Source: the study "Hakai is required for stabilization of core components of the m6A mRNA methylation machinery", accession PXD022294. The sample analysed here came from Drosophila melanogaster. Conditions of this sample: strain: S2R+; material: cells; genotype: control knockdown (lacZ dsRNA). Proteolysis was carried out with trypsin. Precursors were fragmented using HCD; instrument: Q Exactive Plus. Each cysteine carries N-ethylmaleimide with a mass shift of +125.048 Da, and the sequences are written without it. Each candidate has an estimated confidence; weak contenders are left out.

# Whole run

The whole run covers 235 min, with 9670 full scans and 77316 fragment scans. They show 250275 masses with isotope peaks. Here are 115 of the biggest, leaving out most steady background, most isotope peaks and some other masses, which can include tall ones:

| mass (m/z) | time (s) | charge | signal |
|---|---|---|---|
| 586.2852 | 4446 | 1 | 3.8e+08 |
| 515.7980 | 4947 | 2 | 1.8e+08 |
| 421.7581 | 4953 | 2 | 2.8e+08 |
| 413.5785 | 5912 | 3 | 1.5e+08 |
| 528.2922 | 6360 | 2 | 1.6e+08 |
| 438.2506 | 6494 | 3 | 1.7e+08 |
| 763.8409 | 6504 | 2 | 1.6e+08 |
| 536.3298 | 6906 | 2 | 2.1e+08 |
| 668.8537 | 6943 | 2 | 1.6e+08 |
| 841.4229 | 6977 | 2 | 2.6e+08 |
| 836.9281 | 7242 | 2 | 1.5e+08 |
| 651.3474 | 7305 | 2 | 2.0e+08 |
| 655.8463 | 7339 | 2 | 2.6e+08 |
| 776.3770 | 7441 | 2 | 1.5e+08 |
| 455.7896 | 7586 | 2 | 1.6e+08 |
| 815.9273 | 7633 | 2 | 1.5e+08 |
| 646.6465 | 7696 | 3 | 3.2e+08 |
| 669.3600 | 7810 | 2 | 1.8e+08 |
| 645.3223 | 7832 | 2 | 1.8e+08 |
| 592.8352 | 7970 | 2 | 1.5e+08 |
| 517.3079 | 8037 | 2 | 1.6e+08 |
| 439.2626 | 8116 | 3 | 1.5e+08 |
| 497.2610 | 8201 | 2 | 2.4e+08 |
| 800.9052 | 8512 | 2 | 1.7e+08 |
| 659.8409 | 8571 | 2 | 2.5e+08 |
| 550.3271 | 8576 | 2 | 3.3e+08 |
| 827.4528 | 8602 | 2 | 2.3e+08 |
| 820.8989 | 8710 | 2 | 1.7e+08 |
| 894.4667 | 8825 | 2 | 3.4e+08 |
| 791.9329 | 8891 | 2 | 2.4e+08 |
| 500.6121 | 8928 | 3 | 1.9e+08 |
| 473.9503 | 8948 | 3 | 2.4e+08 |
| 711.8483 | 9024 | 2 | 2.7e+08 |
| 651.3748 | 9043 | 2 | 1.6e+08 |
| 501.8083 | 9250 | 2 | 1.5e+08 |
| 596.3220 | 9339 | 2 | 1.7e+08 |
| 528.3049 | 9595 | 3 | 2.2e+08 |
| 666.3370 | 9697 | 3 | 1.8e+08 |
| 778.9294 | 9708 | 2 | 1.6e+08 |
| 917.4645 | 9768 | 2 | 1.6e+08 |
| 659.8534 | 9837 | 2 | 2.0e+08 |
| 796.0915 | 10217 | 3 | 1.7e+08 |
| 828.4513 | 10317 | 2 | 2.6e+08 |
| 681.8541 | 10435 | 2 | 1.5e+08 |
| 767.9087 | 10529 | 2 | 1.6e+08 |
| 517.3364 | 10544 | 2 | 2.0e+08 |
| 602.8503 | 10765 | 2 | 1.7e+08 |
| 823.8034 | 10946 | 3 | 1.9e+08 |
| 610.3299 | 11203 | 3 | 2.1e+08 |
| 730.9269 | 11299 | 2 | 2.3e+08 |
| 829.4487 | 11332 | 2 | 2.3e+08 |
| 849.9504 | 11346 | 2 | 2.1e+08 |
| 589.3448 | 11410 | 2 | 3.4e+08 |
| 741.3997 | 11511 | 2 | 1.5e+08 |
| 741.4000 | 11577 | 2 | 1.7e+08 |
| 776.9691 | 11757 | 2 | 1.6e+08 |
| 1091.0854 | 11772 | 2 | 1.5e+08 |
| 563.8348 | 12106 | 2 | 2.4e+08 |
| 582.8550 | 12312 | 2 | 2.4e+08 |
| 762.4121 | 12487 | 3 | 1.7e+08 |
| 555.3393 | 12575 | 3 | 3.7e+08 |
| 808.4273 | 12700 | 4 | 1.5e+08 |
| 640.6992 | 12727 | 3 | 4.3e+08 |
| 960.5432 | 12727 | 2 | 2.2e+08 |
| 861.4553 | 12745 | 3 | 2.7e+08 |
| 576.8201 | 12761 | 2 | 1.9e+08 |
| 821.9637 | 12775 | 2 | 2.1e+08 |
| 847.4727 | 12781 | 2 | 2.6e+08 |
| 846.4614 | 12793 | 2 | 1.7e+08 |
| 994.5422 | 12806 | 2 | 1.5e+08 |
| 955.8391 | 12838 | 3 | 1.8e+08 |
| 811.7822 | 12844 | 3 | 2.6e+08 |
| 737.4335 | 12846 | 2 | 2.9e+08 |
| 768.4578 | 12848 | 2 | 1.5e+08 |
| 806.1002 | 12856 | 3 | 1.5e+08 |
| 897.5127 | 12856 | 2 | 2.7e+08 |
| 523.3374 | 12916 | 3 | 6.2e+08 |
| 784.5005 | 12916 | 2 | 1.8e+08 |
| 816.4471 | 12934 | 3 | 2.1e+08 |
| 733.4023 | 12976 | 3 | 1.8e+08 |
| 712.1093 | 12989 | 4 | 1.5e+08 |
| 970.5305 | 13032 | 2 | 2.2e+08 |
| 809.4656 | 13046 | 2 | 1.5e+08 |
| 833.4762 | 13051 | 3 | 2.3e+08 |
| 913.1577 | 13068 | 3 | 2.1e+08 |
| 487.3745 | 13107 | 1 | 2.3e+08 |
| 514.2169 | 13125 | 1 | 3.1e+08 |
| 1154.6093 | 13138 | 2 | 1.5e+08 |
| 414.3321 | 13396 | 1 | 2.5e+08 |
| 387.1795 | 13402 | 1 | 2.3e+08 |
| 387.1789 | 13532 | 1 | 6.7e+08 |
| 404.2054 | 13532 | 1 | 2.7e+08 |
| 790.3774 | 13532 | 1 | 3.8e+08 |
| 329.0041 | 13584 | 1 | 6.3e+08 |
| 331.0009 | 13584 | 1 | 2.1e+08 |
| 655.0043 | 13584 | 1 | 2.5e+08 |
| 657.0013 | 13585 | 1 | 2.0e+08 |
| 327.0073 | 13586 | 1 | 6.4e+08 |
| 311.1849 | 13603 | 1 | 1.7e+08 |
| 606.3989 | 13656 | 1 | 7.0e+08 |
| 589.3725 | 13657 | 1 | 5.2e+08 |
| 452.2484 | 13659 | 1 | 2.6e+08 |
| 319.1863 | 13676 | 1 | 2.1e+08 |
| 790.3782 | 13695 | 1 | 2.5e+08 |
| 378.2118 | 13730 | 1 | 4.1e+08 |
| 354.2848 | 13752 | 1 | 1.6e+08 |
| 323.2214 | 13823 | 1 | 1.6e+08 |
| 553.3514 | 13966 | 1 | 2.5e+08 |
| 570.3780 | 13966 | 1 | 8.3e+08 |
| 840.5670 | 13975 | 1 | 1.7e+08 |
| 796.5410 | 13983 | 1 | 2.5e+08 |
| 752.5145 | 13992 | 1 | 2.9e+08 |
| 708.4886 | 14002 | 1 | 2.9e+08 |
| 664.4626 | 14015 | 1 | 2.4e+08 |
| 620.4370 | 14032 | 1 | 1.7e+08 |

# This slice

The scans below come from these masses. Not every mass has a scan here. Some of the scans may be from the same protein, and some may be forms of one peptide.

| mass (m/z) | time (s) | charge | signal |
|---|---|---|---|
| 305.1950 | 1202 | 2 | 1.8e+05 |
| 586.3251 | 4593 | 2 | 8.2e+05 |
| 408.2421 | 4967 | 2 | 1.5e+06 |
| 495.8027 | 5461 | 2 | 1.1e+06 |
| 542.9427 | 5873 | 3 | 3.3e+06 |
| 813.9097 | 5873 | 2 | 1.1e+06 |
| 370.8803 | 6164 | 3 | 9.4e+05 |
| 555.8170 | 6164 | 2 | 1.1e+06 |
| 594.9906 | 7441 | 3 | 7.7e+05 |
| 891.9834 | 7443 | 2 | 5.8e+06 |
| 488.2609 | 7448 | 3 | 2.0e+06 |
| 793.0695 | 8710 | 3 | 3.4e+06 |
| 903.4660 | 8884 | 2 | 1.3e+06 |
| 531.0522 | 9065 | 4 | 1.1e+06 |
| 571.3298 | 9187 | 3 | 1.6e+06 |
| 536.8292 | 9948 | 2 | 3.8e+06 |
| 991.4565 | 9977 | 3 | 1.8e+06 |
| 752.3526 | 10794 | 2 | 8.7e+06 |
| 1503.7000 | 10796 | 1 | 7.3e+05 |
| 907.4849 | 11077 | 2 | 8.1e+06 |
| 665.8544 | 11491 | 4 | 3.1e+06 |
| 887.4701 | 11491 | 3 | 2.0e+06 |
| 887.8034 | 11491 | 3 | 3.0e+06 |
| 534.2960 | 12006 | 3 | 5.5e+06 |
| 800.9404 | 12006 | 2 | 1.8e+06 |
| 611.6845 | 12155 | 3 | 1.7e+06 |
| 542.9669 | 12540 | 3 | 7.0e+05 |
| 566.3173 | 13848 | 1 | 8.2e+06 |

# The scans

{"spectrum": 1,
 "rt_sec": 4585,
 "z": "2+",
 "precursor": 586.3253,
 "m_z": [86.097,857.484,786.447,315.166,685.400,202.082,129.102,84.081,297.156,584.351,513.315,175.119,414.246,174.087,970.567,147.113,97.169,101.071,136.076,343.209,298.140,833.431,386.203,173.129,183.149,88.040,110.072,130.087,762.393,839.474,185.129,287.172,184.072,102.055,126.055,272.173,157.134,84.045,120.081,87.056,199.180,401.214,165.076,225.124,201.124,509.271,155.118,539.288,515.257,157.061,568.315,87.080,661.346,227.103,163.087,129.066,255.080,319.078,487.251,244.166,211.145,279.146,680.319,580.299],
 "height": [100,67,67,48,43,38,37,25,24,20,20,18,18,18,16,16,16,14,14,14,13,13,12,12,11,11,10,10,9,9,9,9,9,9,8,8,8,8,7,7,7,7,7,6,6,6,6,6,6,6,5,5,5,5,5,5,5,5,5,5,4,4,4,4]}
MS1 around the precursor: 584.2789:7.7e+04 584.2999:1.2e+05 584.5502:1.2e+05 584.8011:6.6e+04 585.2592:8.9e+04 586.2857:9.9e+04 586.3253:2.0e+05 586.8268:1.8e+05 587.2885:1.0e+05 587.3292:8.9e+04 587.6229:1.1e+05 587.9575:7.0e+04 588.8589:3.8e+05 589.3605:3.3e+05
Matches:
1. NSLATTAVAAPR (confident)
Protein: Mitogen-activated protein kinase kinase kinase 4 (Mekk1, Q8MSQ4)
Assigned peaks: 86.097 -> imm. L/I, 87.056 -> a1, 157.134 -> internal-LA-28, 173.129 -> internal-SL-28, 174.087 -> a2, 175.119 -> y1, 184.072 -> b2-18, 185.129 -> internal-LA, 201.124 -> internal-SL, 202.082 -> b2, 272.173 -> y2, 287.172 -> a3, 297.156 -> b3-18, 298.140 -> b3-17, 315.166 -> b3, 343.209 -> y3, 386.203 -> b4, 414.246 -> y4, 487.251 -> b5, 513.315 -> y5, 584.351 -> y6, 685.400 -> y7, 786.447 -> y8, 839.474 -> y9-18, 857.484 -> y9, 970.567 -> y10

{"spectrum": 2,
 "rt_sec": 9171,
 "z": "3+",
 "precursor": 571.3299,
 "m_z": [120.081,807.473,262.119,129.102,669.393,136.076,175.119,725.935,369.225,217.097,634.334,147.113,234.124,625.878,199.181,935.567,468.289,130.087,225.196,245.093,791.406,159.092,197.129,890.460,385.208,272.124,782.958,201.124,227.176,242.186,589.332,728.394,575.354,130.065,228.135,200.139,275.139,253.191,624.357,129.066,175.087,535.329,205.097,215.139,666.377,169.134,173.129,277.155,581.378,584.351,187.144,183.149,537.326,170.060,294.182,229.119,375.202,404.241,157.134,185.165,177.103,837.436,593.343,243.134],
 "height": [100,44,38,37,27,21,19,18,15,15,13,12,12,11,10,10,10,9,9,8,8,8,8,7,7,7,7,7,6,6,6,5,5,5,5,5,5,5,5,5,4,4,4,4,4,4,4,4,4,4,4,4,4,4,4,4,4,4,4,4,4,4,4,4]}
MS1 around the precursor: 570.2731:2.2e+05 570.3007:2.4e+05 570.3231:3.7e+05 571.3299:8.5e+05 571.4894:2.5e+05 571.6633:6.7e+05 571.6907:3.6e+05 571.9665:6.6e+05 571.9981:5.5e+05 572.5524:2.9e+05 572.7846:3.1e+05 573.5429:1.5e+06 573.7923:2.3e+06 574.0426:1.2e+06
Matches:
1. FNLSTTIKPELVPPR (confident)
Protein: FI07760p (B5RJ80)
Assigned peaks: 120.081 -> imm. F, 169.134 -> internal-VP-28, 173.129 -> internal-LS-28, 175.119 -> y1, 187.144 -> internal-TI-28, 197.129 -> internal-VP, 200.139 -> internal-NL-28, 201.124 -> internal-LS, 215.139 -> internal-TI, 228.135 -> internal-NL, 234.124 -> a2, 242.186 -> internal-IK, 243.134 -> internal-EL, 245.093 -> b2-17, 262.119 -> b2, 294.182 -> internal-VPP, 369.225 -> y3, 375.202 -> b3, 404.241 -> y7(2+), 468.289 -> y4, 575.354 -> y10(2+), 581.378 -> y5, 625.878 -> y11(2+), 669.393 -> y12(2+), 725.935 -> y13(2+), 782.958 -> y14(2+), 807.473 -> y7, 935.567 -> y8

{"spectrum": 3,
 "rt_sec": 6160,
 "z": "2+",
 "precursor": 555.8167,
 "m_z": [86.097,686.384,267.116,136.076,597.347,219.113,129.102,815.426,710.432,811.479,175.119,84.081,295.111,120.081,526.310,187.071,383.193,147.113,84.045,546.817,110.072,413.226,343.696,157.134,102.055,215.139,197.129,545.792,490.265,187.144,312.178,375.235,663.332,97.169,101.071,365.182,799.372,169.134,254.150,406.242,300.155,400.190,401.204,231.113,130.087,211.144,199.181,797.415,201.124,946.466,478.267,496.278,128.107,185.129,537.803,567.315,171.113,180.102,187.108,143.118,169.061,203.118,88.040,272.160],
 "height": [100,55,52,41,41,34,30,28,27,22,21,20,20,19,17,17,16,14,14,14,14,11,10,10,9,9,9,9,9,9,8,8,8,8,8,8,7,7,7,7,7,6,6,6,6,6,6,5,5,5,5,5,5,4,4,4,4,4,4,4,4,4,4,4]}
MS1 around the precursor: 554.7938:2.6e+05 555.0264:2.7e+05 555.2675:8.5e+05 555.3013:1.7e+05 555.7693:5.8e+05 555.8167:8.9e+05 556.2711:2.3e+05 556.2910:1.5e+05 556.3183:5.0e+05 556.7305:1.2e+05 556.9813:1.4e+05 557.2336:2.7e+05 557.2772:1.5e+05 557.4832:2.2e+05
Matches:
1. EGLTLALTHR (confident)
Protein: Mitogen-activated protein kinase kinase kinase 4 (Mekk1, Q8MSQ4)
Assigned peaks: 84.045 -> imm. E-18, 86.097 -> imm. L/I, 102.055 -> a1, 110.072 -> imm. H, 169.061 -> b2-18, 175.119 -> y1, 187.071 -> b2, 272.160 -> a3, 300.155 -> b3, 312.178 -> y2, 383.193 -> b4-18, 401.204 -> b4, 406.242 -> y7(2+), 413.226 -> y3, 496.278 -> b5-18, 526.310 -> y4, 546.817 -> parent-18(2+), 567.315 -> b6-18, 597.347 -> y5, 710.432 -> y6, 811.479 -> y7

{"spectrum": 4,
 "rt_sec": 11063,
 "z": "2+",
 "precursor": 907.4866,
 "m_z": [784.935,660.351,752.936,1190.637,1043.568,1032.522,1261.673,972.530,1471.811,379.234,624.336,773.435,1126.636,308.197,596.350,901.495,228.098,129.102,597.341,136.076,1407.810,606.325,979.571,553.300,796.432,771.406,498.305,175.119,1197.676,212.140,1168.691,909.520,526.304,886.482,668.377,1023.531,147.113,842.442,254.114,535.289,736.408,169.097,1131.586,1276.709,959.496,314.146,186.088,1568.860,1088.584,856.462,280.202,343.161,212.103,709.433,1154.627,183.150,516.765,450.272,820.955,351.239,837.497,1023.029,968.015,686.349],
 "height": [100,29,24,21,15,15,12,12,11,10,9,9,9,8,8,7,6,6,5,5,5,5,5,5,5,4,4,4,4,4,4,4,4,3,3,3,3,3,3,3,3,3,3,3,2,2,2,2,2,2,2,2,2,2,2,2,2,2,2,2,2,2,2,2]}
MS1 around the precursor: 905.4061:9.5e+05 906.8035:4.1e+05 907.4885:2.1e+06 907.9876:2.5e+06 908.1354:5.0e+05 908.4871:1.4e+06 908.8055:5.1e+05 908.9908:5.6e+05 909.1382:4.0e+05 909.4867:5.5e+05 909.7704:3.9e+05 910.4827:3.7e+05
Matches:
1. SSAPPLAFAAQLPAGM(+15.99)LR (confident)
Protein: Mitogen-activated protein kinase kinase kinase 4 (Mekk1, Q8MSQ4)
Assigned peaks: 169.097 -> internal-AP, 175.119 -> y1, 228.098 -> b3-18, 308.197 -> internal-PPL, 343.161 -> b4, 379.234 -> internal-APPL, 526.304 -> internal-PPLAF, 535.289 -> b6-18, 553.300 -> b6, 596.350 -> y6-64, 597.341 -> internal-PPLAFA, 606.325 -> b7-18, 624.336 -> b7, 660.351 -> y6, 709.433 -> y7-64, 736.408 -> y14(2+), 752.936 -> y15-64(2+), 771.406 -> b8, 773.435 -> y7, 784.935 -> y15(2+), 837.497 -> y8-64, 842.442 -> b9, 901.495 -> y8, 972.530 -> y9, 979.571 -> y10-64, 1023.531 -> b11-18, 1043.568 -> y10, 1126.636 -> y11-64, 1154.627 -> b12, 1190.637 -> y11, 1197.676 -> y12-64, 1261.673 -> y12, 1407.810 -> y14-64, 1471.811 -> y14, 1568.860 -> y15

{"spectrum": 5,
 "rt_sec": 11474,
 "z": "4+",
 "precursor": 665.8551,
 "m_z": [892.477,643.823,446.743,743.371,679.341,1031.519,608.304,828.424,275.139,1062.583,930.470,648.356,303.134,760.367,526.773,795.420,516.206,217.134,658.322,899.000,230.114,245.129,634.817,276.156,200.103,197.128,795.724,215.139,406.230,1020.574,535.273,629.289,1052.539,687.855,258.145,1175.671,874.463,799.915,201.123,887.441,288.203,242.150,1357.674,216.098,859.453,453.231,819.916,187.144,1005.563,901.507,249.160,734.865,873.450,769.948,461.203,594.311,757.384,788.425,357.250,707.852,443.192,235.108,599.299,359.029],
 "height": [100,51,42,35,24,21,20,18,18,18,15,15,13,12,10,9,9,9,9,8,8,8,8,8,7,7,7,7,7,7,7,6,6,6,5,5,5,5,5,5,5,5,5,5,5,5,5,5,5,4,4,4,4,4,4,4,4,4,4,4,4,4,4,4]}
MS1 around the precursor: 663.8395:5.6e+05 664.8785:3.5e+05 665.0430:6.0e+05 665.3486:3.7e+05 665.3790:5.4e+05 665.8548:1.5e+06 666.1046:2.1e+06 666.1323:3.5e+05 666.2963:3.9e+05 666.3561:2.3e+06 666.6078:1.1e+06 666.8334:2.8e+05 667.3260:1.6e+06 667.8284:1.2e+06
Matches:
1. KVVDHTTAAEYAAQLGIPFLETSAK (confident)
Protein: FI01544p (Rab1, O18332)
Assigned peaks: 200.103 -> internal-AQ, 201.123 -> y2-17, 217.134 -> internal-PF-28, 235.108 -> internal-YA, 242.150 -> internal-QL, 245.129 -> internal-PF, 406.230 -> y4, 446.743 -> y8(2+), 453.231 -> b13(3+), 526.773 -> b10(2+), 535.273 -> y5, 599.299 -> b11-18(2+), 608.304 -> b11(2+), 634.817 -> b12-18(2+), 643.823 -> b12(2+), 648.356 -> y6, 679.341 -> b13(2+), 743.371 -> b14(2+), 795.420 -> y7, 799.915 -> b15(2+), 819.916 -> b16-17(2+), 828.424 -> b16(2+), 874.463 -> y8-18, 892.477 -> y8, 1005.563 -> y9, 1052.539 -> b10, 1062.583 -> y10, 1175.671 -> y11, 1357.674 -> b13

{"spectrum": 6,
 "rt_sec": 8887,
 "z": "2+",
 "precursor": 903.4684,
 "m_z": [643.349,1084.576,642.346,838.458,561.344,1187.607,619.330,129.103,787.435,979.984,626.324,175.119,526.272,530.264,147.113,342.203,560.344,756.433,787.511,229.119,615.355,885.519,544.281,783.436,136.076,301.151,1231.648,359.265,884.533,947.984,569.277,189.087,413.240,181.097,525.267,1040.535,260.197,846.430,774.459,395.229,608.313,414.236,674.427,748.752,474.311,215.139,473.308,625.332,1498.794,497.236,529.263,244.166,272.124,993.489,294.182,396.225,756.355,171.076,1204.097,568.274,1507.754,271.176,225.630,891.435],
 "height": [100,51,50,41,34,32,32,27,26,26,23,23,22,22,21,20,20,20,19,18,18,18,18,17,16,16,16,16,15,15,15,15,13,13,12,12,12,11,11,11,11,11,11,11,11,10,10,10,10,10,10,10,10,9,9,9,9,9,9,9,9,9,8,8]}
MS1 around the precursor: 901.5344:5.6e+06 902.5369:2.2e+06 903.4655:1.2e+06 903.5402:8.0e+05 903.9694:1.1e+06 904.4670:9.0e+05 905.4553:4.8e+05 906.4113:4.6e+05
Matches:
1. LKENNAIGEAFPTITST (probable)
Protein: FI07760p (B5RJ80)
Assigned peaks: 189.087 -> y2-18, 619.330 -> y6, 783.436 -> b7, 1040.535 -> b10, 1187.607 -> b11, 1498.794 -> b14

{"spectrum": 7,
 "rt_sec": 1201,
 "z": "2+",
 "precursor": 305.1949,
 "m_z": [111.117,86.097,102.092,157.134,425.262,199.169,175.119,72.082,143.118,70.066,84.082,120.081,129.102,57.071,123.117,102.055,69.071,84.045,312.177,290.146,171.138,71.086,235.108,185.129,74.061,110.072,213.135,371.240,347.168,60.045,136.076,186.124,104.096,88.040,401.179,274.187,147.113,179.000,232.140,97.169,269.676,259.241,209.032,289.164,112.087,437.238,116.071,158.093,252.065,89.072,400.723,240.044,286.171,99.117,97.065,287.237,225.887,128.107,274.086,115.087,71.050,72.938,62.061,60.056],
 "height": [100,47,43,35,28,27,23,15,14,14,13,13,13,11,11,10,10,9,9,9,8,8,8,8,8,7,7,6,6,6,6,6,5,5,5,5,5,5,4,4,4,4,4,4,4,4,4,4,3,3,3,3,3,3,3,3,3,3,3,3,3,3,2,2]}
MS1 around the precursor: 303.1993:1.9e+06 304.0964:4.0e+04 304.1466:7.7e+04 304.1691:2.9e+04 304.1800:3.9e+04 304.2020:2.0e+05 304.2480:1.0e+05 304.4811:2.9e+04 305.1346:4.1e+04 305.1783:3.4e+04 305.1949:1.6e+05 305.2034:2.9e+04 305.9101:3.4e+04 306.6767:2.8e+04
Matches: none found

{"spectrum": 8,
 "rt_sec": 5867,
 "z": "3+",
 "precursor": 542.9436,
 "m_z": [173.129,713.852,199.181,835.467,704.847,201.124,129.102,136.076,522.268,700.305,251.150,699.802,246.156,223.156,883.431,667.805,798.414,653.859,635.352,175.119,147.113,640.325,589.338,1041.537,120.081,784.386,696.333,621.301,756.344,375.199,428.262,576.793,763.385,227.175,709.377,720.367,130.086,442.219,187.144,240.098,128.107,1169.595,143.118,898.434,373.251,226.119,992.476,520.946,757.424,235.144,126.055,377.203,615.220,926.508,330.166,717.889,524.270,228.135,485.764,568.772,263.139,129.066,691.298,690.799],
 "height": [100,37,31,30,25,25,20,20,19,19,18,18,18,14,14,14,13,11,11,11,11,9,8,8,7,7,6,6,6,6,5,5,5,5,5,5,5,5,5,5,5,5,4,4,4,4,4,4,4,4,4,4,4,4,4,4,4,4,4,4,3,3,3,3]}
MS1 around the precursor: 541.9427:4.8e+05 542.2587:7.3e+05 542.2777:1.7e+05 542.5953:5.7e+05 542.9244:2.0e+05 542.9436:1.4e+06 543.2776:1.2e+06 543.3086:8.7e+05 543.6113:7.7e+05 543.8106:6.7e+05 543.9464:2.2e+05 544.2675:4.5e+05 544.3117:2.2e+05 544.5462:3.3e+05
Matches:
1. TVEQQDKYLFEAR (confident)
Protein: Mitogen-activated protein kinase kinase kinase 4 (Mekk1, Q8MSQ4)
Assigned peaks: 120.081 -> imm. F, 136.076 -> imm. Y, 173.129 -> a2, 175.119 -> y1, 201.124 -> b2, 246.156 -> y2, 330.166 -> b3, 375.199 -> y3, 522.268 -> y4, 576.793 -> y9-17(2+), 635.352 -> y5, 640.325 -> y10-18(2+), 704.847 -> y11-18(2+), 713.852 -> y11(2+), 763.385 -> y12(2+), 798.414 -> y6, 926.508 -> y7, 992.476 -> b8, 1041.537 -> y8, 1169.595 -> y9
Likely also present: LIDM(+15.99)THNPYFTEK/3 at m/z 542.26, with 147.113 -> y1, 227.175 -> b2, 377.203 -> y3, 524.270 -> y4, 784.386 -> y6, 898.434 -> y7

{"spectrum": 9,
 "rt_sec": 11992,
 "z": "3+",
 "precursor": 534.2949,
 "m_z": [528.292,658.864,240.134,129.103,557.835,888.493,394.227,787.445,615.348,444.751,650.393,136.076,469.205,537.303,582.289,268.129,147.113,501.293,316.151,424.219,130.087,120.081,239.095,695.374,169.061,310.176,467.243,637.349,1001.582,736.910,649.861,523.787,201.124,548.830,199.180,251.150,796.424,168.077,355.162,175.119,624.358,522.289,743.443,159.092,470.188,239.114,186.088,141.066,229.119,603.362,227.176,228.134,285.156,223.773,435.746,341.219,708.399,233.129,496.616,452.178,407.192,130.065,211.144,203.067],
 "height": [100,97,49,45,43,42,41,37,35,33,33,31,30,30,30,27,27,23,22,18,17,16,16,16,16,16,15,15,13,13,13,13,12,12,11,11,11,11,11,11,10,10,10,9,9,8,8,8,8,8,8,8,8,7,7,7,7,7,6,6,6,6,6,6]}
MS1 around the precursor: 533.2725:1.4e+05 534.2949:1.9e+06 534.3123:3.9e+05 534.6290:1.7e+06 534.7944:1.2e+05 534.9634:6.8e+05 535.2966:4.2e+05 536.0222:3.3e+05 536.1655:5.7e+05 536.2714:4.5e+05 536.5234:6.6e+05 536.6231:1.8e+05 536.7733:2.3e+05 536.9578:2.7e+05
Matches:
1. QGVSDLLTHIINYK (confident)
Protein: Mitogen-activated protein kinase kinase kinase 4 (Mekk1, Q8MSQ4)
Assigned peaks: 129.103 -> y1-18, 130.087 -> y1-17, 136.076 -> imm. Y, 147.113 -> y1, 168.077 -> b2-18, 169.061 -> b2-17, 186.088 -> b2, 199.180 -> internal-LL-28, 201.124 -> internal-DL-28, 203.067 -> internal-SD, 227.176 -> internal-LL, 228.134 -> internal-IN, 229.119 -> internal-DL, 239.114 -> internal-TH, 251.150 -> internal-HI, 268.129 -> b3-17, 285.156 -> b3, 310.176 -> y2, 316.151 -> internal-SDL, 341.219 -> internal-IIN, 355.162 -> b4-17, 394.227 -> y6(2+), 407.192 -> y3-17, 424.219 -> y3, 435.746 -> y7-18(2+), 444.751 -> y7(2+), 467.243 -> b9-18(2+), 469.205 -> b5-18, 470.188 -> b5-17, 501.293 -> y8(2+), 523.787 -> b10-18(2+), 528.292 -> parent-18(3+), 537.303 -> y4, 548.830 -> y9-18(2+), 557.835 -> y9(2+), 582.289 -> b6-18, 615.348 -> y10(2+), 637.349 -> b12-18(2+), 649.861 -> y11-18(2+), 650.393 -> y5, 658.864 -> y11(2+), 695.374 -> b7-18, 708.399 -> y12(2+), 736.910 -> y13(2+), 787.445 -> y6, 796.424 -> b8-18, 888.493 -> y7, 1001.582 -> y8

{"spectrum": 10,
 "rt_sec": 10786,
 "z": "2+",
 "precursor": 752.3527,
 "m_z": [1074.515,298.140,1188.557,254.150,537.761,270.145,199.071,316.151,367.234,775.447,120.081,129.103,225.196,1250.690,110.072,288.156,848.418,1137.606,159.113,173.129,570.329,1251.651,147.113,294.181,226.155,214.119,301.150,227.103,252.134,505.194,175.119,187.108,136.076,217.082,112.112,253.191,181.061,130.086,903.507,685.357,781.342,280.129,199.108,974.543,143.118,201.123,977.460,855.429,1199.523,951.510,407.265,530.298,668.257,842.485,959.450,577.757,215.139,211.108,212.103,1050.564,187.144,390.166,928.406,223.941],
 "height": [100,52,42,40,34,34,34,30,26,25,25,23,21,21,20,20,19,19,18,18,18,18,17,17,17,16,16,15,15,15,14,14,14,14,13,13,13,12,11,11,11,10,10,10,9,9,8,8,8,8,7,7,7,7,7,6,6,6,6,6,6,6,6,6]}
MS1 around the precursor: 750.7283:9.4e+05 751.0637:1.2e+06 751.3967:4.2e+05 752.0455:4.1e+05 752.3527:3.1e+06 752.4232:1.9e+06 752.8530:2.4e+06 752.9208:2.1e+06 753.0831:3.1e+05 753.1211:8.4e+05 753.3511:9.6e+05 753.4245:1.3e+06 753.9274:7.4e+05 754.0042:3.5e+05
Matches:
1. (+42.01)-SSVNPEYDYLFK (confident)
Protein: FI01544p (Rab1, O18332)
Assigned peaks: 120.081 -> imm. F, 129.103 -> y1-18, 130.086 -> y1-17, 136.076 -> imm. Y, 147.113 -> y1, 159.113 -> internal-SV-28, 187.108 -> internal-SV, 199.071 -> b2-18, 199.108 -> internal-PE-28, 212.103 -> internal-NP, 214.119 -> internal-VN, 217.082 -> b2, 227.103 -> internal-PE, 288.156 -> a3, 294.181 -> y2, 298.140 -> b3-18, 301.150 -> internal-SVN, 316.151 -> b3, 390.166 -> internal-PEY, 407.265 -> y3, 505.194 -> internal-PEYD, 537.761 -> y8(2+), 570.329 -> y4, 668.257 -> internal-PEYDY, 685.357 -> y5, 781.342 -> internal-PEYDYL, 848.418 -> y6, 959.450 -> y7-18, 977.460 -> y7, 1074.515 -> y8, 1188.557 -> y9

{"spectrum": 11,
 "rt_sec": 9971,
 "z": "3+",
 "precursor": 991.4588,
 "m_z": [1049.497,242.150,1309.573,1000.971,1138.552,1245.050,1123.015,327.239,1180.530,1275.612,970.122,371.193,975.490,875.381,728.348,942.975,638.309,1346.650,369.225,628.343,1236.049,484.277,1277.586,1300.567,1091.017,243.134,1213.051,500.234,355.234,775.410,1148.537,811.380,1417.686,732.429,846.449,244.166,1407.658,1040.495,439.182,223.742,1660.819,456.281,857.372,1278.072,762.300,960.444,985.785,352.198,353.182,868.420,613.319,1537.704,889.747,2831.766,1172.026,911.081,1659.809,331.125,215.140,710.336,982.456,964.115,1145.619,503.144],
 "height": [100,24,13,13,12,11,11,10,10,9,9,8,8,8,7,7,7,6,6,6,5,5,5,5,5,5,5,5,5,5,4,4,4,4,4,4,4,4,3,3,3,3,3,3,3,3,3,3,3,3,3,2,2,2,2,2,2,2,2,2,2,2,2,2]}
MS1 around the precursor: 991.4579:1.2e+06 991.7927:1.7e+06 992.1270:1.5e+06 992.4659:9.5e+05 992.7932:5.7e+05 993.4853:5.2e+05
Matches:
1. IGALEEDM(+15.99)PPEDELAAHYEAFGTTPPR (confident)
Protein: Mitogen-activated protein kinase kinase kinase 4 (Mekk1, Q8MSQ4)
Assigned peaks: 215.140 -> internal-LE-28, 242.150 -> b3, 243.134 -> internal-LE, 327.239 -> a4, 352.198 -> y3-17, 355.234 -> b4, 369.225 -> y3, 371.193 -> internal-GALE, 439.182 -> internal-PPED, 456.281 -> a5, 484.277 -> b5, 613.319 -> b6, 628.343 -> y6, 638.309 -> y11(2+), 710.336 -> b7-18, 728.348 -> b7, 775.410 -> y7, 811.380 -> b8-64, 846.449 -> y8, 857.372 -> b8-18, 875.381 -> b8, 911.081 -> y24(3+), 970.122 -> parent-64(3+), 975.490 -> y9, 985.785 -> parent-17(3+), 1000.971 -> y18(2+), 1040.495 -> y19-18(2+), 1049.497 -> y19(2+), 1091.017 -> y20-64(2+), 1123.015 -> y20(2+), 1138.552 -> y10, 1148.537 -> y21-64(2+), 1172.026 -> y21-17(2+), 1180.530 -> y21(2+), 1213.051 -> y22-64(2+), 1236.049 -> y22-18(2+), 1245.050 -> y22(2+), 1275.612 -> y11, 1300.567 -> y23-18(2+), 1309.573 -> y23(2+), 1346.650 -> y12, 1417.686 -> y13, 1659.809 -> y15, 1660.819 -> y15 13C

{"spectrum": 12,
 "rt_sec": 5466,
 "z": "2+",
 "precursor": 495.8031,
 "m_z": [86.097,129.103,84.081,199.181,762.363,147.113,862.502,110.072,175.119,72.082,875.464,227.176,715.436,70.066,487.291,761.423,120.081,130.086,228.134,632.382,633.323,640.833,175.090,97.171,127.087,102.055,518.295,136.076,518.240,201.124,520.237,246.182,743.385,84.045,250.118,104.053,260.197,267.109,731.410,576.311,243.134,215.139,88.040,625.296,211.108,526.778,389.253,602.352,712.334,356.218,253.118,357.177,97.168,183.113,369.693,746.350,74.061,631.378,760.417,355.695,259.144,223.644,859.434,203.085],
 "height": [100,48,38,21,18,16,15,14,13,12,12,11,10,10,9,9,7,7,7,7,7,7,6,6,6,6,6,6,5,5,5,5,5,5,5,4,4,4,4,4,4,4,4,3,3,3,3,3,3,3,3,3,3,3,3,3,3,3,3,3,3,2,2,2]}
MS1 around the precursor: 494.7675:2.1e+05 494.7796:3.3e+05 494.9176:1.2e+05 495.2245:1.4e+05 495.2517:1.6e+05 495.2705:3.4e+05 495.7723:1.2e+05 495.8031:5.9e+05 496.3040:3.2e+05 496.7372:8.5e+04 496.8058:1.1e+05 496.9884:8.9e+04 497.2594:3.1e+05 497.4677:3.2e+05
Matches:
1. KFIENVLK (confident)
Protein: Mitogen-activated protein kinase kinase kinase 4 (Mekk1, Q8MSQ4)
Assigned peaks: 72.082 -> imm. V, 84.045 -> imm. E-18, 84.081 -> imm. K-17, 86.097 -> imm. L/I, 102.055 -> imm. E, 120.081 -> imm. F, 129.103 -> y1-18, 130.086 -> y1-17, 147.113 -> y1, 259.144 -> b2-17, 260.197 -> y2, 357.177 -> internal-IEN, 389.253 -> b3, 487.291 -> parent-17(2+), 518.295 -> b4, 602.352 -> y5, 715.436 -> y6, 731.410 -> b6, 862.502 -> y7
Likely also present: LLELSEER/2 at m/z 494.77, with 175.119 -> y1, 227.176 -> b2, 356.218 -> b3, 520.237 -> y4, 633.323 -> y5, 762.363 -> y6

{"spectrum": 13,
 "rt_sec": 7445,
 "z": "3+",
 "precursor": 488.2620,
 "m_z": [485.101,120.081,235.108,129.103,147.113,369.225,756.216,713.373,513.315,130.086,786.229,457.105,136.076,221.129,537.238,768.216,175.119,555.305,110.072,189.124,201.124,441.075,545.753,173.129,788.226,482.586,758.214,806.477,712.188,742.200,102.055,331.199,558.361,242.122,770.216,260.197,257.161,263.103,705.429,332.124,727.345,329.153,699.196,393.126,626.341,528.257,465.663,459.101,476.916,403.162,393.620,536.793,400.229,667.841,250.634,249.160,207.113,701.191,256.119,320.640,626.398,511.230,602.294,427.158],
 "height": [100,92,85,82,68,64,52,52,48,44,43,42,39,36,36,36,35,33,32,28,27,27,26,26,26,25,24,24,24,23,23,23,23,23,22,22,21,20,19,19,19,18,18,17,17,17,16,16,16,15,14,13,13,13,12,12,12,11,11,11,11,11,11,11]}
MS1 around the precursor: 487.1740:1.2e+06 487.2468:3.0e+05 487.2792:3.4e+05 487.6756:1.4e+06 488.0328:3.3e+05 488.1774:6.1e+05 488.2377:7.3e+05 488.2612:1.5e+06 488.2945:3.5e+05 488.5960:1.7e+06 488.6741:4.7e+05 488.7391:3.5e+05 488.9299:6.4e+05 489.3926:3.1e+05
Matches:
1. KDFHETFANLIK (confident)
Protein: Mitogen-activated protein kinase kinase kinase 4 (Mekk1, Q8MSQ4)
Assigned peaks: 102.055 -> imm. E, 110.072 -> imm. H, 120.081 -> imm. F, 129.103 -> y1-18, 130.086 -> y1-17, 147.113 -> y1, 256.119 -> b4-17(2+), 260.197 -> y2, 320.640 -> b5-17(2+), 329.153 -> b5(2+), 482.586 -> parent-17(3+), 511.230 -> b4-17, 528.257 -> b4, 536.793 -> y9(2+), 537.238 -> b9-17(2+), 545.753 -> b9(2+), 558.361 -> y5, 602.294 -> b10(2+), 667.841 -> y11(2+), 705.429 -> y6, 806.477 -> y7

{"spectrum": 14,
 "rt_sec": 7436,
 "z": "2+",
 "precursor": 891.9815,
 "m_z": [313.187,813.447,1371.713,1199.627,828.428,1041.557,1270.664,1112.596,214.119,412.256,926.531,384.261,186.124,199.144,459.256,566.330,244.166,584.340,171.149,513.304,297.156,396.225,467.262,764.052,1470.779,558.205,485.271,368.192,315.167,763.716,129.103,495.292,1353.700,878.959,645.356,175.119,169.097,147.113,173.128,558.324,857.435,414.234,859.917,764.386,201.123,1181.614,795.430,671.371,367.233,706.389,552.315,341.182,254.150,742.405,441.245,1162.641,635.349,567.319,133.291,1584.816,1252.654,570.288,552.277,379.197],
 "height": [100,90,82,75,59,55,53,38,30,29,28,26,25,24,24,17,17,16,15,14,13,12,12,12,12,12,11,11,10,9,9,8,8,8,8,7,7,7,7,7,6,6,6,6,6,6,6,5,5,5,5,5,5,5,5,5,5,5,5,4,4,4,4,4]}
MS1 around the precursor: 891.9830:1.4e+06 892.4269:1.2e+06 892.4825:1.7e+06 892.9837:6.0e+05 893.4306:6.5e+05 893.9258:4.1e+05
Matches:
1. VVNVTASADLPASVGGTPK (confident)
Protein: Mitogen-activated protein kinase kinase kinase 4 (Mekk1, Q8MSQ4)
Assigned peaks: 129.103 -> y1-18, 147.113 -> y1, 169.097 -> internal-PA, 171.149 -> a2, 173.128 -> internal-VT-28, 186.124 -> internal-VN-28, 199.144 -> b2, 201.123 -> internal-VT, 214.119 -> internal-VN, 244.166 -> y2, 297.156 -> internal-NVT-18, 313.187 -> b3, 315.167 -> internal-NVT, 384.261 -> a4, 412.256 -> b4, 414.234 -> internal-VNVT, 441.245 -> y5-18, 459.256 -> y5, 495.292 -> b5-18, 513.304 -> b5, 558.324 -> y6, 566.330 -> b6-18, 567.319 -> b6-17, 584.340 -> b6, 645.356 -> y7, 671.371 -> b7, 742.405 -> b8, 795.430 -> y9-18, 813.447 -> y9, 857.435 -> b9, 926.531 -> y10, 1041.557 -> y11, 1112.596 -> y12, 1181.614 -> y13-18, 1199.627 -> y13, 1252.654 -> y14-18, 1270.664 -> y14, 1353.700 -> y15-18, 1371.713 -> y15, 1470.779 -> y16, 1584.816 -> y17

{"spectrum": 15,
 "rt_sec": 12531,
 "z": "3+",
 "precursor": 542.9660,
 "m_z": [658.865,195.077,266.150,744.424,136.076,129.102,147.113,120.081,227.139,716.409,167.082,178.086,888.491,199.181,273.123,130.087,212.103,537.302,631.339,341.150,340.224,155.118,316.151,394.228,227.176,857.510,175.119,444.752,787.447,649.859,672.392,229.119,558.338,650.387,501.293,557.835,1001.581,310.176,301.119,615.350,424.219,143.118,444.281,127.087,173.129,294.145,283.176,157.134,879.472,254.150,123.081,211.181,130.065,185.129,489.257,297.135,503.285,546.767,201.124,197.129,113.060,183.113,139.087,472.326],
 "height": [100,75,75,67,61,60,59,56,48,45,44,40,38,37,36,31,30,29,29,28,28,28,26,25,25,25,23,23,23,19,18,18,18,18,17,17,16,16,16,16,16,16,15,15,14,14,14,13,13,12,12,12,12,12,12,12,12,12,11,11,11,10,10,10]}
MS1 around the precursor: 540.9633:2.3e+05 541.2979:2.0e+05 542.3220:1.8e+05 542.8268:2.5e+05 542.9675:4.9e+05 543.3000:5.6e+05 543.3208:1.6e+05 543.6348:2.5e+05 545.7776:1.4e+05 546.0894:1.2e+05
Against scan 9, this peptide measures about 26.01 Da heavier. Recurring here: that scan's y6(2+), y7, y7(2+), y8, y8(2+), y9(2+), y10(2+) and y11(2+). Moved by the same mass: that scan's b2 to 212.103.
Matches:
1. (+26.02)-QGVSDLLTHIINYK (likely)
Protein: Mitogen-activated protein kinase kinase kinase 4 (Mekk1, Q8MSQ4), if the peptide is right
Assigned peaks: 127.087 -> a1, 129.102 -> y1-18, 130.087 -> y1-17, 136.076 -> imm. Y, 147.113 -> y1, 195.077 -> b2-17, 199.181 -> internal-LL-28, 201.124 -> internal-DL-28, 212.103 -> b2, 227.176 -> internal-LL, 229.119 -> internal-DL, 283.176 -> a3, 294.145 -> b3-17, 310.176 -> y2, 316.151 -> internal-SDL, 394.228 -> y6(2+), 424.219 -> y3, 444.752 -> y7(2+), 489.257 -> b9(2+), 501.293 -> y8(2+), 537.302 -> y4, 557.835 -> y9(2+), 558.338 -> y9(2+) 13C, 615.350 -> y10(2+), 649.859 -> y11-18(2+), 650.387 -> y5, 658.865 -> y11(2+), 787.447 -> y6, 888.491 -> y7, 1001.581 -> y8

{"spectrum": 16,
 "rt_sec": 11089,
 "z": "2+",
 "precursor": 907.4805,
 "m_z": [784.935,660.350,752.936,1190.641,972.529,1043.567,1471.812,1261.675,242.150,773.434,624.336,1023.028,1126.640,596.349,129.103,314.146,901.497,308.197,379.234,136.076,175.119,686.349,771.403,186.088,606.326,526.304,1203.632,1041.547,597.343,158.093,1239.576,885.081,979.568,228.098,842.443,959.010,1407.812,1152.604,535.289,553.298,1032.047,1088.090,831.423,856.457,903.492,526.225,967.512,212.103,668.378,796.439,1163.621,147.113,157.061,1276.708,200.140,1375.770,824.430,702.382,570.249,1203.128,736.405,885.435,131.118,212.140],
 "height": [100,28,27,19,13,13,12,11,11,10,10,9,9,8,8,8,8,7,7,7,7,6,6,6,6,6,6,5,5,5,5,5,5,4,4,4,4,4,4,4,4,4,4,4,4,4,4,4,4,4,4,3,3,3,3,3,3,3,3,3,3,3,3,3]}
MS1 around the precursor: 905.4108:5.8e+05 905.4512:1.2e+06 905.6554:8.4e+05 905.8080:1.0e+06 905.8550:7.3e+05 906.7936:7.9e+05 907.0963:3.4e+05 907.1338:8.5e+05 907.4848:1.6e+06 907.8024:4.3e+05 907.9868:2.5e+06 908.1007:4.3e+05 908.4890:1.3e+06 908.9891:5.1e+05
Same precursor as scan 4 and at about the same time. Recurring here: scan 4's y8, y9, y10, y11, y12, y14, y14(2+) and y15(2+).
Matches:
1. SSAPPLAFAAQLPAGM(+15.99)LR (probable)
Protein: Mitogen-activated protein kinase kinase kinase 4 (Mekk1, Q8MSQ4)
Assigned peaks: 157.061 -> b2-18, 158.093 -> y1-17, 175.119 -> y1, 228.098 -> b3-18, 242.150 -> internal-QL, 308.197 -> internal-PPL, 379.234 -> internal-APPL, 526.304 -> internal-PPLAF, 535.289 -> b6-18, 553.298 -> b6, 596.349 -> y6-64, 597.343 -> internal-PPLAFA, 606.326 -> b7-18, 624.336 -> b7, 660.350 -> y6, 736.405 -> y14(2+), 752.936 -> y15-64(2+), 771.403 -> b8, 773.434 -> y7, 784.935 -> y15(2+), 824.430 -> b9-18, 842.443 -> b9, 901.497 -> y8, 972.529 -> y9, 979.568 -> y10-64, 1043.567 -> y10, 1126.640 -> y11-64, 1190.641 -> y11, 1261.675 -> y12, 1407.812 -> y14-64, 1471.812 -> y14

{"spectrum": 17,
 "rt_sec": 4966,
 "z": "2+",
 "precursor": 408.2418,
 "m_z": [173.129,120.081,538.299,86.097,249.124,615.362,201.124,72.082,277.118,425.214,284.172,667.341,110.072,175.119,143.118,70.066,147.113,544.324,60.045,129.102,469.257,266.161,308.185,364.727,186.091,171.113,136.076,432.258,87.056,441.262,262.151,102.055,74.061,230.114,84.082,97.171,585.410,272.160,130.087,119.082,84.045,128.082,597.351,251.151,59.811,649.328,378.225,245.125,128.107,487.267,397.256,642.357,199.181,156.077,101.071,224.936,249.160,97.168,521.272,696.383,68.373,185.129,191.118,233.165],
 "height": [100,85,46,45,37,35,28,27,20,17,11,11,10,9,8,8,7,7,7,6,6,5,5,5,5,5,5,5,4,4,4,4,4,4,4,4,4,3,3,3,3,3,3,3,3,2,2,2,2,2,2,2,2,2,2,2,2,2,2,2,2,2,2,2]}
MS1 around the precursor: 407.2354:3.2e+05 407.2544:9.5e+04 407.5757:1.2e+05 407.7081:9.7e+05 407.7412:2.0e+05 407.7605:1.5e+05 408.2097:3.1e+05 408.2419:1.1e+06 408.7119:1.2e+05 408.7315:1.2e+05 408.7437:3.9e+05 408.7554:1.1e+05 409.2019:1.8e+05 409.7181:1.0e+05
Matches:
1. SLAFLHK (confident)
Protein: Mitogen-activated protein kinase kinase kinase 4 (Mekk1, Q8MSQ4)
Assigned peaks: 60.045 -> a1, 84.082 -> imm. K-17, 86.097 -> imm. L/I, 110.072 -> imm. H, 120.081 -> imm. F, 129.102 -> y1-18, 130.087 -> y1-17, 147.113 -> y1, 173.129 -> a2, 185.129 -> internal-LA, 201.124 -> b2, 251.151 -> internal-LH, 266.161 -> y2-18, 272.160 -> b3, 284.172 -> y2, 308.185 -> y5(2+), 364.727 -> y6(2+), 397.256 -> y3, 469.257 -> internal-AFLH, 544.324 -> y4, 615.362 -> y5

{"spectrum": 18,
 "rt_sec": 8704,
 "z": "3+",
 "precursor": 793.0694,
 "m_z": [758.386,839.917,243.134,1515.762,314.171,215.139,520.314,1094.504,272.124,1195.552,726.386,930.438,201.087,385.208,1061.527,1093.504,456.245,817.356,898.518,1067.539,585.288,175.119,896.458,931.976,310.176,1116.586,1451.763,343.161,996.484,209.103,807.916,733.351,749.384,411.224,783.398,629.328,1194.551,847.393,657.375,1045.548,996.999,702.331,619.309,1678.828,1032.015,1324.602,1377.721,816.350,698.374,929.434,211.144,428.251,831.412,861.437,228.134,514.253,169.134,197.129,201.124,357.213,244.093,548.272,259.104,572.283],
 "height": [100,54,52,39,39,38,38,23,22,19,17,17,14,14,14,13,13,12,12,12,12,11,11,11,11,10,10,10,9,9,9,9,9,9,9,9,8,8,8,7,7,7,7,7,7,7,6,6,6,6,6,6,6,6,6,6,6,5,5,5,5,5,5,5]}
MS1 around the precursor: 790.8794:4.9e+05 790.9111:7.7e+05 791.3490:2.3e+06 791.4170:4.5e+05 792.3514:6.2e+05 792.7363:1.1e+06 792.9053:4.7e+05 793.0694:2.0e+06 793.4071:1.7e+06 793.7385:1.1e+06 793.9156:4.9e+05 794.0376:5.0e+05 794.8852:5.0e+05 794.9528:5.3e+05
Matches:
1. LEAAEALYPSSQAM(+15.99)GALHPIYK as its M+1 isotope (confident)
Protein: Mitogen-activated protein kinase kinase kinase 4 (Mekk1, Q8MSQ4)
Assigned peaks: 201.087 -> internal-EA, 211.144 -> internal-PI, 215.139 -> a2, 243.134 -> b2, 272.124 -> internal-EAA, 310.176 -> y2, 314.171 -> b3, 343.161 -> internal-AAEA, 357.213 -> a4, 385.208 -> b4, 514.253 -> b5, 520.314 -> y4, 585.288 -> b6, 657.375 -> y5, 698.374 -> b7, 726.386 -> y14-64(2+), 749.384 -> y14-18(2+), 758.386 -> y14(2+), 807.916 -> y15-64(2+), 839.917 -> y15(2+), 861.437 -> b8, 896.458 -> y16(2+), 898.518 -> y8, 931.976 -> y17(2+), 1032.015 -> y19(2+), 1045.548 -> y9, 1067.539 -> y20(2+), 1116.586 -> y10, 1451.763 -> y14-64, 1515.762 -> y14, 1678.828 -> y15

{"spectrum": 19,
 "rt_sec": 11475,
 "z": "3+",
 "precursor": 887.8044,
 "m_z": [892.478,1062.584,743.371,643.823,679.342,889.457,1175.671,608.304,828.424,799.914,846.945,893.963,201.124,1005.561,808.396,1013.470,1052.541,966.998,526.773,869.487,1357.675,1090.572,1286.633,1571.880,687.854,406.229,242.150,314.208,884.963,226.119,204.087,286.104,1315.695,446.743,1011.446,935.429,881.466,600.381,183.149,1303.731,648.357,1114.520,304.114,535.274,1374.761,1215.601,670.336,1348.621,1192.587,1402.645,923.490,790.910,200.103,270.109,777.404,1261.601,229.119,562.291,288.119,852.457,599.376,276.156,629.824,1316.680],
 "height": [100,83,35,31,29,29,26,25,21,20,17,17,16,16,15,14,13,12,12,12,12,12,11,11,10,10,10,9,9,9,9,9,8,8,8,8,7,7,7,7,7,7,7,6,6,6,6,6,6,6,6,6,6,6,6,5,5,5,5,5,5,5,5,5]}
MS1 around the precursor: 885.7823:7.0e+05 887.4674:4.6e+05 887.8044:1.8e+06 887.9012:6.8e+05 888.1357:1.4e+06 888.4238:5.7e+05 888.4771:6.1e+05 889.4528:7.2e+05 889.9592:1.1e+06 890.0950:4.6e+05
Matches:
1. KVVDHTTAAEYAAQLGIPFLETSAK as its M+1 isotope (confident)
Protein: FI01544p (Rab1, O18332)
Assigned peaks: 200.103 -> internal-AQ, 201.124 -> y2-17, 242.150 -> internal-QL, 406.229 -> y4, 446.743 -> y8(2+), 526.773 -> b10(2+), 535.274 -> y5, 608.304 -> b11(2+), 643.823 -> b12(2+), 648.357 -> y6, 670.336 -> b13-18(2+), 679.342 -> b13(2+), 743.371 -> b14(2+), 790.910 -> b15-18(2+), 799.914 -> b15(2+), 828.424 -> b16(2+), 852.457 -> b8, 881.466 -> parent-18(3+), 884.963 -> b17(2+), 892.478 -> y8, 923.490 -> b9, 1005.561 -> y9, 1052.541 -> b10, 1062.584 -> y10, 1175.671 -> y11, 1215.601 -> b11, 1286.633 -> b12, 1303.731 -> y12, 1357.675 -> b13, 1374.761 -> y13

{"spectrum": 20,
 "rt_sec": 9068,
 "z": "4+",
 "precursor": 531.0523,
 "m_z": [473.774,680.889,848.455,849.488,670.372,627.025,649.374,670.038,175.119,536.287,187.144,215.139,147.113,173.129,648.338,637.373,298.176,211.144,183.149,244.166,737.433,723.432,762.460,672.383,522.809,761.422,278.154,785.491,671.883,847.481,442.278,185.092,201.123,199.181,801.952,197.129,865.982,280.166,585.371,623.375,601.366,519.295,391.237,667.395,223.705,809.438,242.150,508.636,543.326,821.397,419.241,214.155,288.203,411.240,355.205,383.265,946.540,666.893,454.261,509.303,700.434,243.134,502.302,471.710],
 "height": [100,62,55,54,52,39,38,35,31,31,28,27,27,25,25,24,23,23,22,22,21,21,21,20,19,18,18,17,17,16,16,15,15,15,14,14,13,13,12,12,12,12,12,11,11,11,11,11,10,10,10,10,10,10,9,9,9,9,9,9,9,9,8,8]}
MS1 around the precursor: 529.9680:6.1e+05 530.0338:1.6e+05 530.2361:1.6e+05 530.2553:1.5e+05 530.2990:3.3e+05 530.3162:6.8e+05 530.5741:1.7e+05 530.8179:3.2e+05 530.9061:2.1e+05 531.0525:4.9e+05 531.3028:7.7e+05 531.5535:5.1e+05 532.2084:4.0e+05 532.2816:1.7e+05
Matches:
1. LETRPVRPNPLSLEQLMK (confident)
Protein: Mitogen-activated protein kinase kinase kinase 4 (Mekk1, Q8MSQ4)
Assigned peaks: 147.113 -> y1, 215.139 -> a2, 243.134 -> b2, 278.154 -> y2, 280.166 -> internal-PLS-18, 298.176 -> internal-PLS, 355.205 -> b9(3+), 391.237 -> y3, 454.261 -> b12(3+), 519.295 -> y4, 627.025 -> y16(3+), 637.373 -> b11(2+), 648.338 -> y5, 670.038 -> y17(3+), 670.372 -> y17(3+) 13C, 671.883 -> b12-18(2+), 672.383 -> b12-18(2+) 13C, 680.889 -> b12(2+), 737.433 -> b13(2+), 761.422 -> y6, 801.952 -> b14(2+), 848.455 -> y7, 865.982 -> b15(2+)

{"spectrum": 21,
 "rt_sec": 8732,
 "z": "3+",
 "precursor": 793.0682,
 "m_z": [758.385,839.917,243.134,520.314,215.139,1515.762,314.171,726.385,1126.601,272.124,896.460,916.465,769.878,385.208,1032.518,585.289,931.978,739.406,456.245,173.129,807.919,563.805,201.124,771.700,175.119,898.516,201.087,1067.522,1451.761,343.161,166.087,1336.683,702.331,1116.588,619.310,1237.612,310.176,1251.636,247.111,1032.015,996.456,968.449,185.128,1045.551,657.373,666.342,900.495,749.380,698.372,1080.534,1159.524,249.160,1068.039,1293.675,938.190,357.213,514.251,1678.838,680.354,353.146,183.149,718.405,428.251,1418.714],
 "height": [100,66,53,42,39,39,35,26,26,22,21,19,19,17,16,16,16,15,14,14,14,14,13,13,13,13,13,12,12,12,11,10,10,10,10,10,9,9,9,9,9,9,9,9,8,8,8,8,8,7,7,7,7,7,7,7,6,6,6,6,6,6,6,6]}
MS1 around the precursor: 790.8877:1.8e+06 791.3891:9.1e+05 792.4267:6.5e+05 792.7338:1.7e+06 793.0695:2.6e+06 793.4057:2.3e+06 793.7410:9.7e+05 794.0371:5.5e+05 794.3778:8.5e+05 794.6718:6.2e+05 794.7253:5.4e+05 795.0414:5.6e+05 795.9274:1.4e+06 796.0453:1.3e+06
Matches:
1. LEAAEALYPSSQAM(+15.99)GALHPIYK as its M+1 isotope (confident)
Protein: Mitogen-activated protein kinase kinase kinase 4 (Mekk1, Q8MSQ4)
Assigned peaks: 185.128 -> internal-AL, 201.087 -> internal-EA, 215.139 -> a2, 243.134 -> b2, 272.124 -> internal-EAA, 310.176 -> y2, 314.171 -> b3, 343.161 -> internal-AAEA, 357.213 -> a4, 385.208 -> b4, 514.251 -> b5, 520.314 -> y4, 585.289 -> b6, 657.373 -> y5, 666.342 -> y12(2+), 698.372 -> b7, 726.385 -> y14-64(2+), 749.380 -> y14-18(2+), 758.385 -> y14(2+), 807.919 -> y15-64(2+), 839.917 -> y15(2+), 896.460 -> y16(2+), 898.516 -> y8, 931.978 -> y17(2+), 1032.015 -> y19(2+), 1032.518 -> y19(2+) 13C, 1045.551 -> y9, 1116.588 -> y10, 1418.714 -> y13, 1451.761 -> y14-64, 1515.762 -> y14, 1678.838 -> y15

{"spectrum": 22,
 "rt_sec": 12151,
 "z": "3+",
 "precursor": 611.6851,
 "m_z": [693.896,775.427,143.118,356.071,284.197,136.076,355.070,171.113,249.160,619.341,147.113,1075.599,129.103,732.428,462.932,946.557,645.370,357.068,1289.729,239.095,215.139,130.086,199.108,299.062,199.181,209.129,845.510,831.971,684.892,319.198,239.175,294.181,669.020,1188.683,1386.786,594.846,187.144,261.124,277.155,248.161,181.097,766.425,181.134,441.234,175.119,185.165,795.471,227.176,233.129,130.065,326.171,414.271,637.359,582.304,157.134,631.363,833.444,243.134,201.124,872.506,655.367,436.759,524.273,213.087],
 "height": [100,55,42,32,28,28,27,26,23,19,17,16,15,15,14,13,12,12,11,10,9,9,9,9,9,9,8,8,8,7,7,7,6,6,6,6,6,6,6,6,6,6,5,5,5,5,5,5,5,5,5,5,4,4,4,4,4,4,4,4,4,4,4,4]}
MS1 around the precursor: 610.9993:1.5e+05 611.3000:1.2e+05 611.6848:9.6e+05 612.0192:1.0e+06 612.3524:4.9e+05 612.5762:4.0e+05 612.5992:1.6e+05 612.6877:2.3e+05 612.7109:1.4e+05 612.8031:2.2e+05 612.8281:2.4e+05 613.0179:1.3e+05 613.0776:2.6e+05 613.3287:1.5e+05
Matches:
1. GLIYPTLETLLGKDATK (confident)
Protein: FI07760p (B5RJ80)
Assigned peaks: 129.103 -> y1-18, 130.086 -> y1-17, 136.076 -> imm. Y, 143.118 -> a2, 147.113 -> y1, 171.113 -> b2, 181.097 -> internal-PT-18, 187.144 -> internal-TL-28, 199.108 -> internal-PT, 199.181 -> internal-LI-28, 215.139 -> internal-TL, 227.176 -> internal-LI, 233.129 -> internal-YP-28, 243.134 -> internal-LE, 248.161 -> y2, 249.160 -> internal-IY-28, 261.124 -> internal-YP, 277.155 -> internal-IY, 284.197 -> b3, 319.198 -> y3, 441.234 -> internal-PTLE, 594.846 -> y11(2+), 619.341 -> y6, 655.367 -> internal-PTLETL, 684.892 -> y13-18(2+), 693.896 -> y13(2+), 732.428 -> y7, 766.425 -> y14-18(2+), 775.427 -> y14(2+), 831.971 -> y15(2+), 845.510 -> y8, 946.557 -> y9, 1075.599 -> y10, 1188.683 -> y11, 1289.729 -> y12, 1386.786 -> y13

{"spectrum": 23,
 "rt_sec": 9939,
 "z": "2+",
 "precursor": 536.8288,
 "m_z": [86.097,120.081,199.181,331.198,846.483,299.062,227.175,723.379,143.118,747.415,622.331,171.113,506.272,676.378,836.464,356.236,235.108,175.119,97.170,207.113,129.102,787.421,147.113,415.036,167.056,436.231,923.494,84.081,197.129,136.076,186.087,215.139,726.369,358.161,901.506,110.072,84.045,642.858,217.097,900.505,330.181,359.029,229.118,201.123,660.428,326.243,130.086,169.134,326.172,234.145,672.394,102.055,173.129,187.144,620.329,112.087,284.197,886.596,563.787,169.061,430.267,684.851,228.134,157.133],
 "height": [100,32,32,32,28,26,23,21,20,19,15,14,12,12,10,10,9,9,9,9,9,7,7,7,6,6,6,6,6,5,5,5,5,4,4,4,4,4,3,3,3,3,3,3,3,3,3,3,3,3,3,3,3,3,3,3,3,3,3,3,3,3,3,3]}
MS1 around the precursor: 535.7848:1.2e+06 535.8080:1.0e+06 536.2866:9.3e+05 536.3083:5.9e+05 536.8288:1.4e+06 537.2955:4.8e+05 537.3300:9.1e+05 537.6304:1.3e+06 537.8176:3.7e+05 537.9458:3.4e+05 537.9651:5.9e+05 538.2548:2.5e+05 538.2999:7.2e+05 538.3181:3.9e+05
Matches:
1. LIVAGLPFSR (confident)
Protein: FI07760p (B5RJ80)
Assigned peaks: 86.097 -> imm. L/I, 112.087 -> imm. R-17, 120.081 -> imm. F, 175.119 -> y1, 199.181 -> a2, 207.113 -> internal-FS-28, 217.097 -> internal-FS-18, 227.175 -> b2, 228.134 -> internal-VAG, 235.108 -> internal-FS, 326.243 -> b3, 330.181 -> y6-17(2+), 506.272 -> y4, 676.378 -> y6, 747.415 -> y7, 846.483 -> y8
Likely also present: GLLDELVPSK/2 at m/z 535.81, with 147.113 -> y1, 171.113 -> b2, 234.145 -> y2, 284.197 -> b3, 331.198 -> y3, 430.267 -> y4, 672.394 -> y6, 787.421 -> y7, 900.505 -> y8

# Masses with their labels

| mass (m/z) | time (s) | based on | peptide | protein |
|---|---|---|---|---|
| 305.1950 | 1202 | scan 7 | unassigned | - |
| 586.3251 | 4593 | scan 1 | NSLATTAVAAPR | Mekk1 |
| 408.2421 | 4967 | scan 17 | SLAFLHK | Mekk1 |
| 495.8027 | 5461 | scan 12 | KFIENVLK | Mekk1 |
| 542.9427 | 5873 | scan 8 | TVEQQDKYLFEAR | Mekk1 |
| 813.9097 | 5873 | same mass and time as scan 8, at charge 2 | TVEQQDKYLFEAR | Mekk1 |
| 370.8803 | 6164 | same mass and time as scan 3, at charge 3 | EGLTLALTHR | Mekk1 |
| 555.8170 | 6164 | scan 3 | EGLTLALTHR | Mekk1 |
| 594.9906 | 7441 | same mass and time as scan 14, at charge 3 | VVNVTASADLPASVGGTPK | Mekk1 |
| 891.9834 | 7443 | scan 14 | VVNVTASADLPASVGGTPK | Mekk1 |
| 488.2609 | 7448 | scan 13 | KDFHETFANLIK | Mekk1 |
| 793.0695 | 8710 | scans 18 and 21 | LEAAEALYPSSQAM(+15.99)GALHPIYK as its M+1 isotope | Mekk1 |
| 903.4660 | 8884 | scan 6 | LKENNAIGEAFPTITST | FI07760p (B5RJ80) |
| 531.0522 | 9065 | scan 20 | LETRPVRPNPLSLEQLMK | Mekk1 |
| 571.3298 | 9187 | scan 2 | FNLSTTIKPELVPPR | FI07760p (B5RJ80) |
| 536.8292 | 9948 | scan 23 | LIVAGLPFSR | FI07760p (B5RJ80) |
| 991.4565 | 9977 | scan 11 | IGALEEDM(+15.99)PPEDELAAHYEAFGTTPPR | Mekk1 |
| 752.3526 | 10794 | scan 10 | (+42.01)-SSVNPEYDYLFK | Rab1 |
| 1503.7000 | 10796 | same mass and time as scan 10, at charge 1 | (+42.01)-SSVNPEYDYLFK | Rab1 |
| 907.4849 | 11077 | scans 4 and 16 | SSAPPLAFAAQLPAGM(+15.99)LR | Mekk1 |
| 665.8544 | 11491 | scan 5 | KVVDHTTAAEYAAQLGIPFLETSAK | Rab1 |
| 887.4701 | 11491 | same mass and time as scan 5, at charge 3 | KVVDHTTAAEYAAQLGIPFLETSAK | Rab1 |
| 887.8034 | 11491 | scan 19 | KVVDHTTAAEYAAQLGIPFLETSAK as its M+1 isotope | Rab1 |
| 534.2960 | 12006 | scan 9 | QGVSDLLTHIINYK | Mekk1 |
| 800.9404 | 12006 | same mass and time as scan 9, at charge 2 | QGVSDLLTHIINYK | Mekk1 |
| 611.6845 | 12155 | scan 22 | GLIYPTLETLLGKDATK | FI07760p (B5RJ80) |
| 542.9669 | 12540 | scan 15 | (+26.02)-QGVSDLLTHIINYK (uncertain) | Mekk1, if the peptide is right |
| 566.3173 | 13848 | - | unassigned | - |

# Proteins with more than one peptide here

- Scans 1, 3, 4, 8, 9, 11, 12, 13, 14, 16, 17, 18, 20 and 21: 12 peptides of Mitogen-activated protein kinase kinase kinase 4 (Mekk1, Q8MSQ4). These scans cover residues 99-125, 141-159, 208-219, 274-291, 304-315, 353-379, 443-464, 630-637, 644-650, 740-757 and 761-770 of its 1571 residues. Scan 15 may belong here too.
- Scans 2, 6, 22 and 23: 4 peptides of FI07760p (B5RJ80). These scans cover residues 224-240, 550-564, 705-714 and 898-914 of its 914 residues.
- Scans 5, 10 and 19: 2 peptides of FI01544p (Rab1, O18332). These scans cover residues 2-13 and 132-156 of its 205 residues.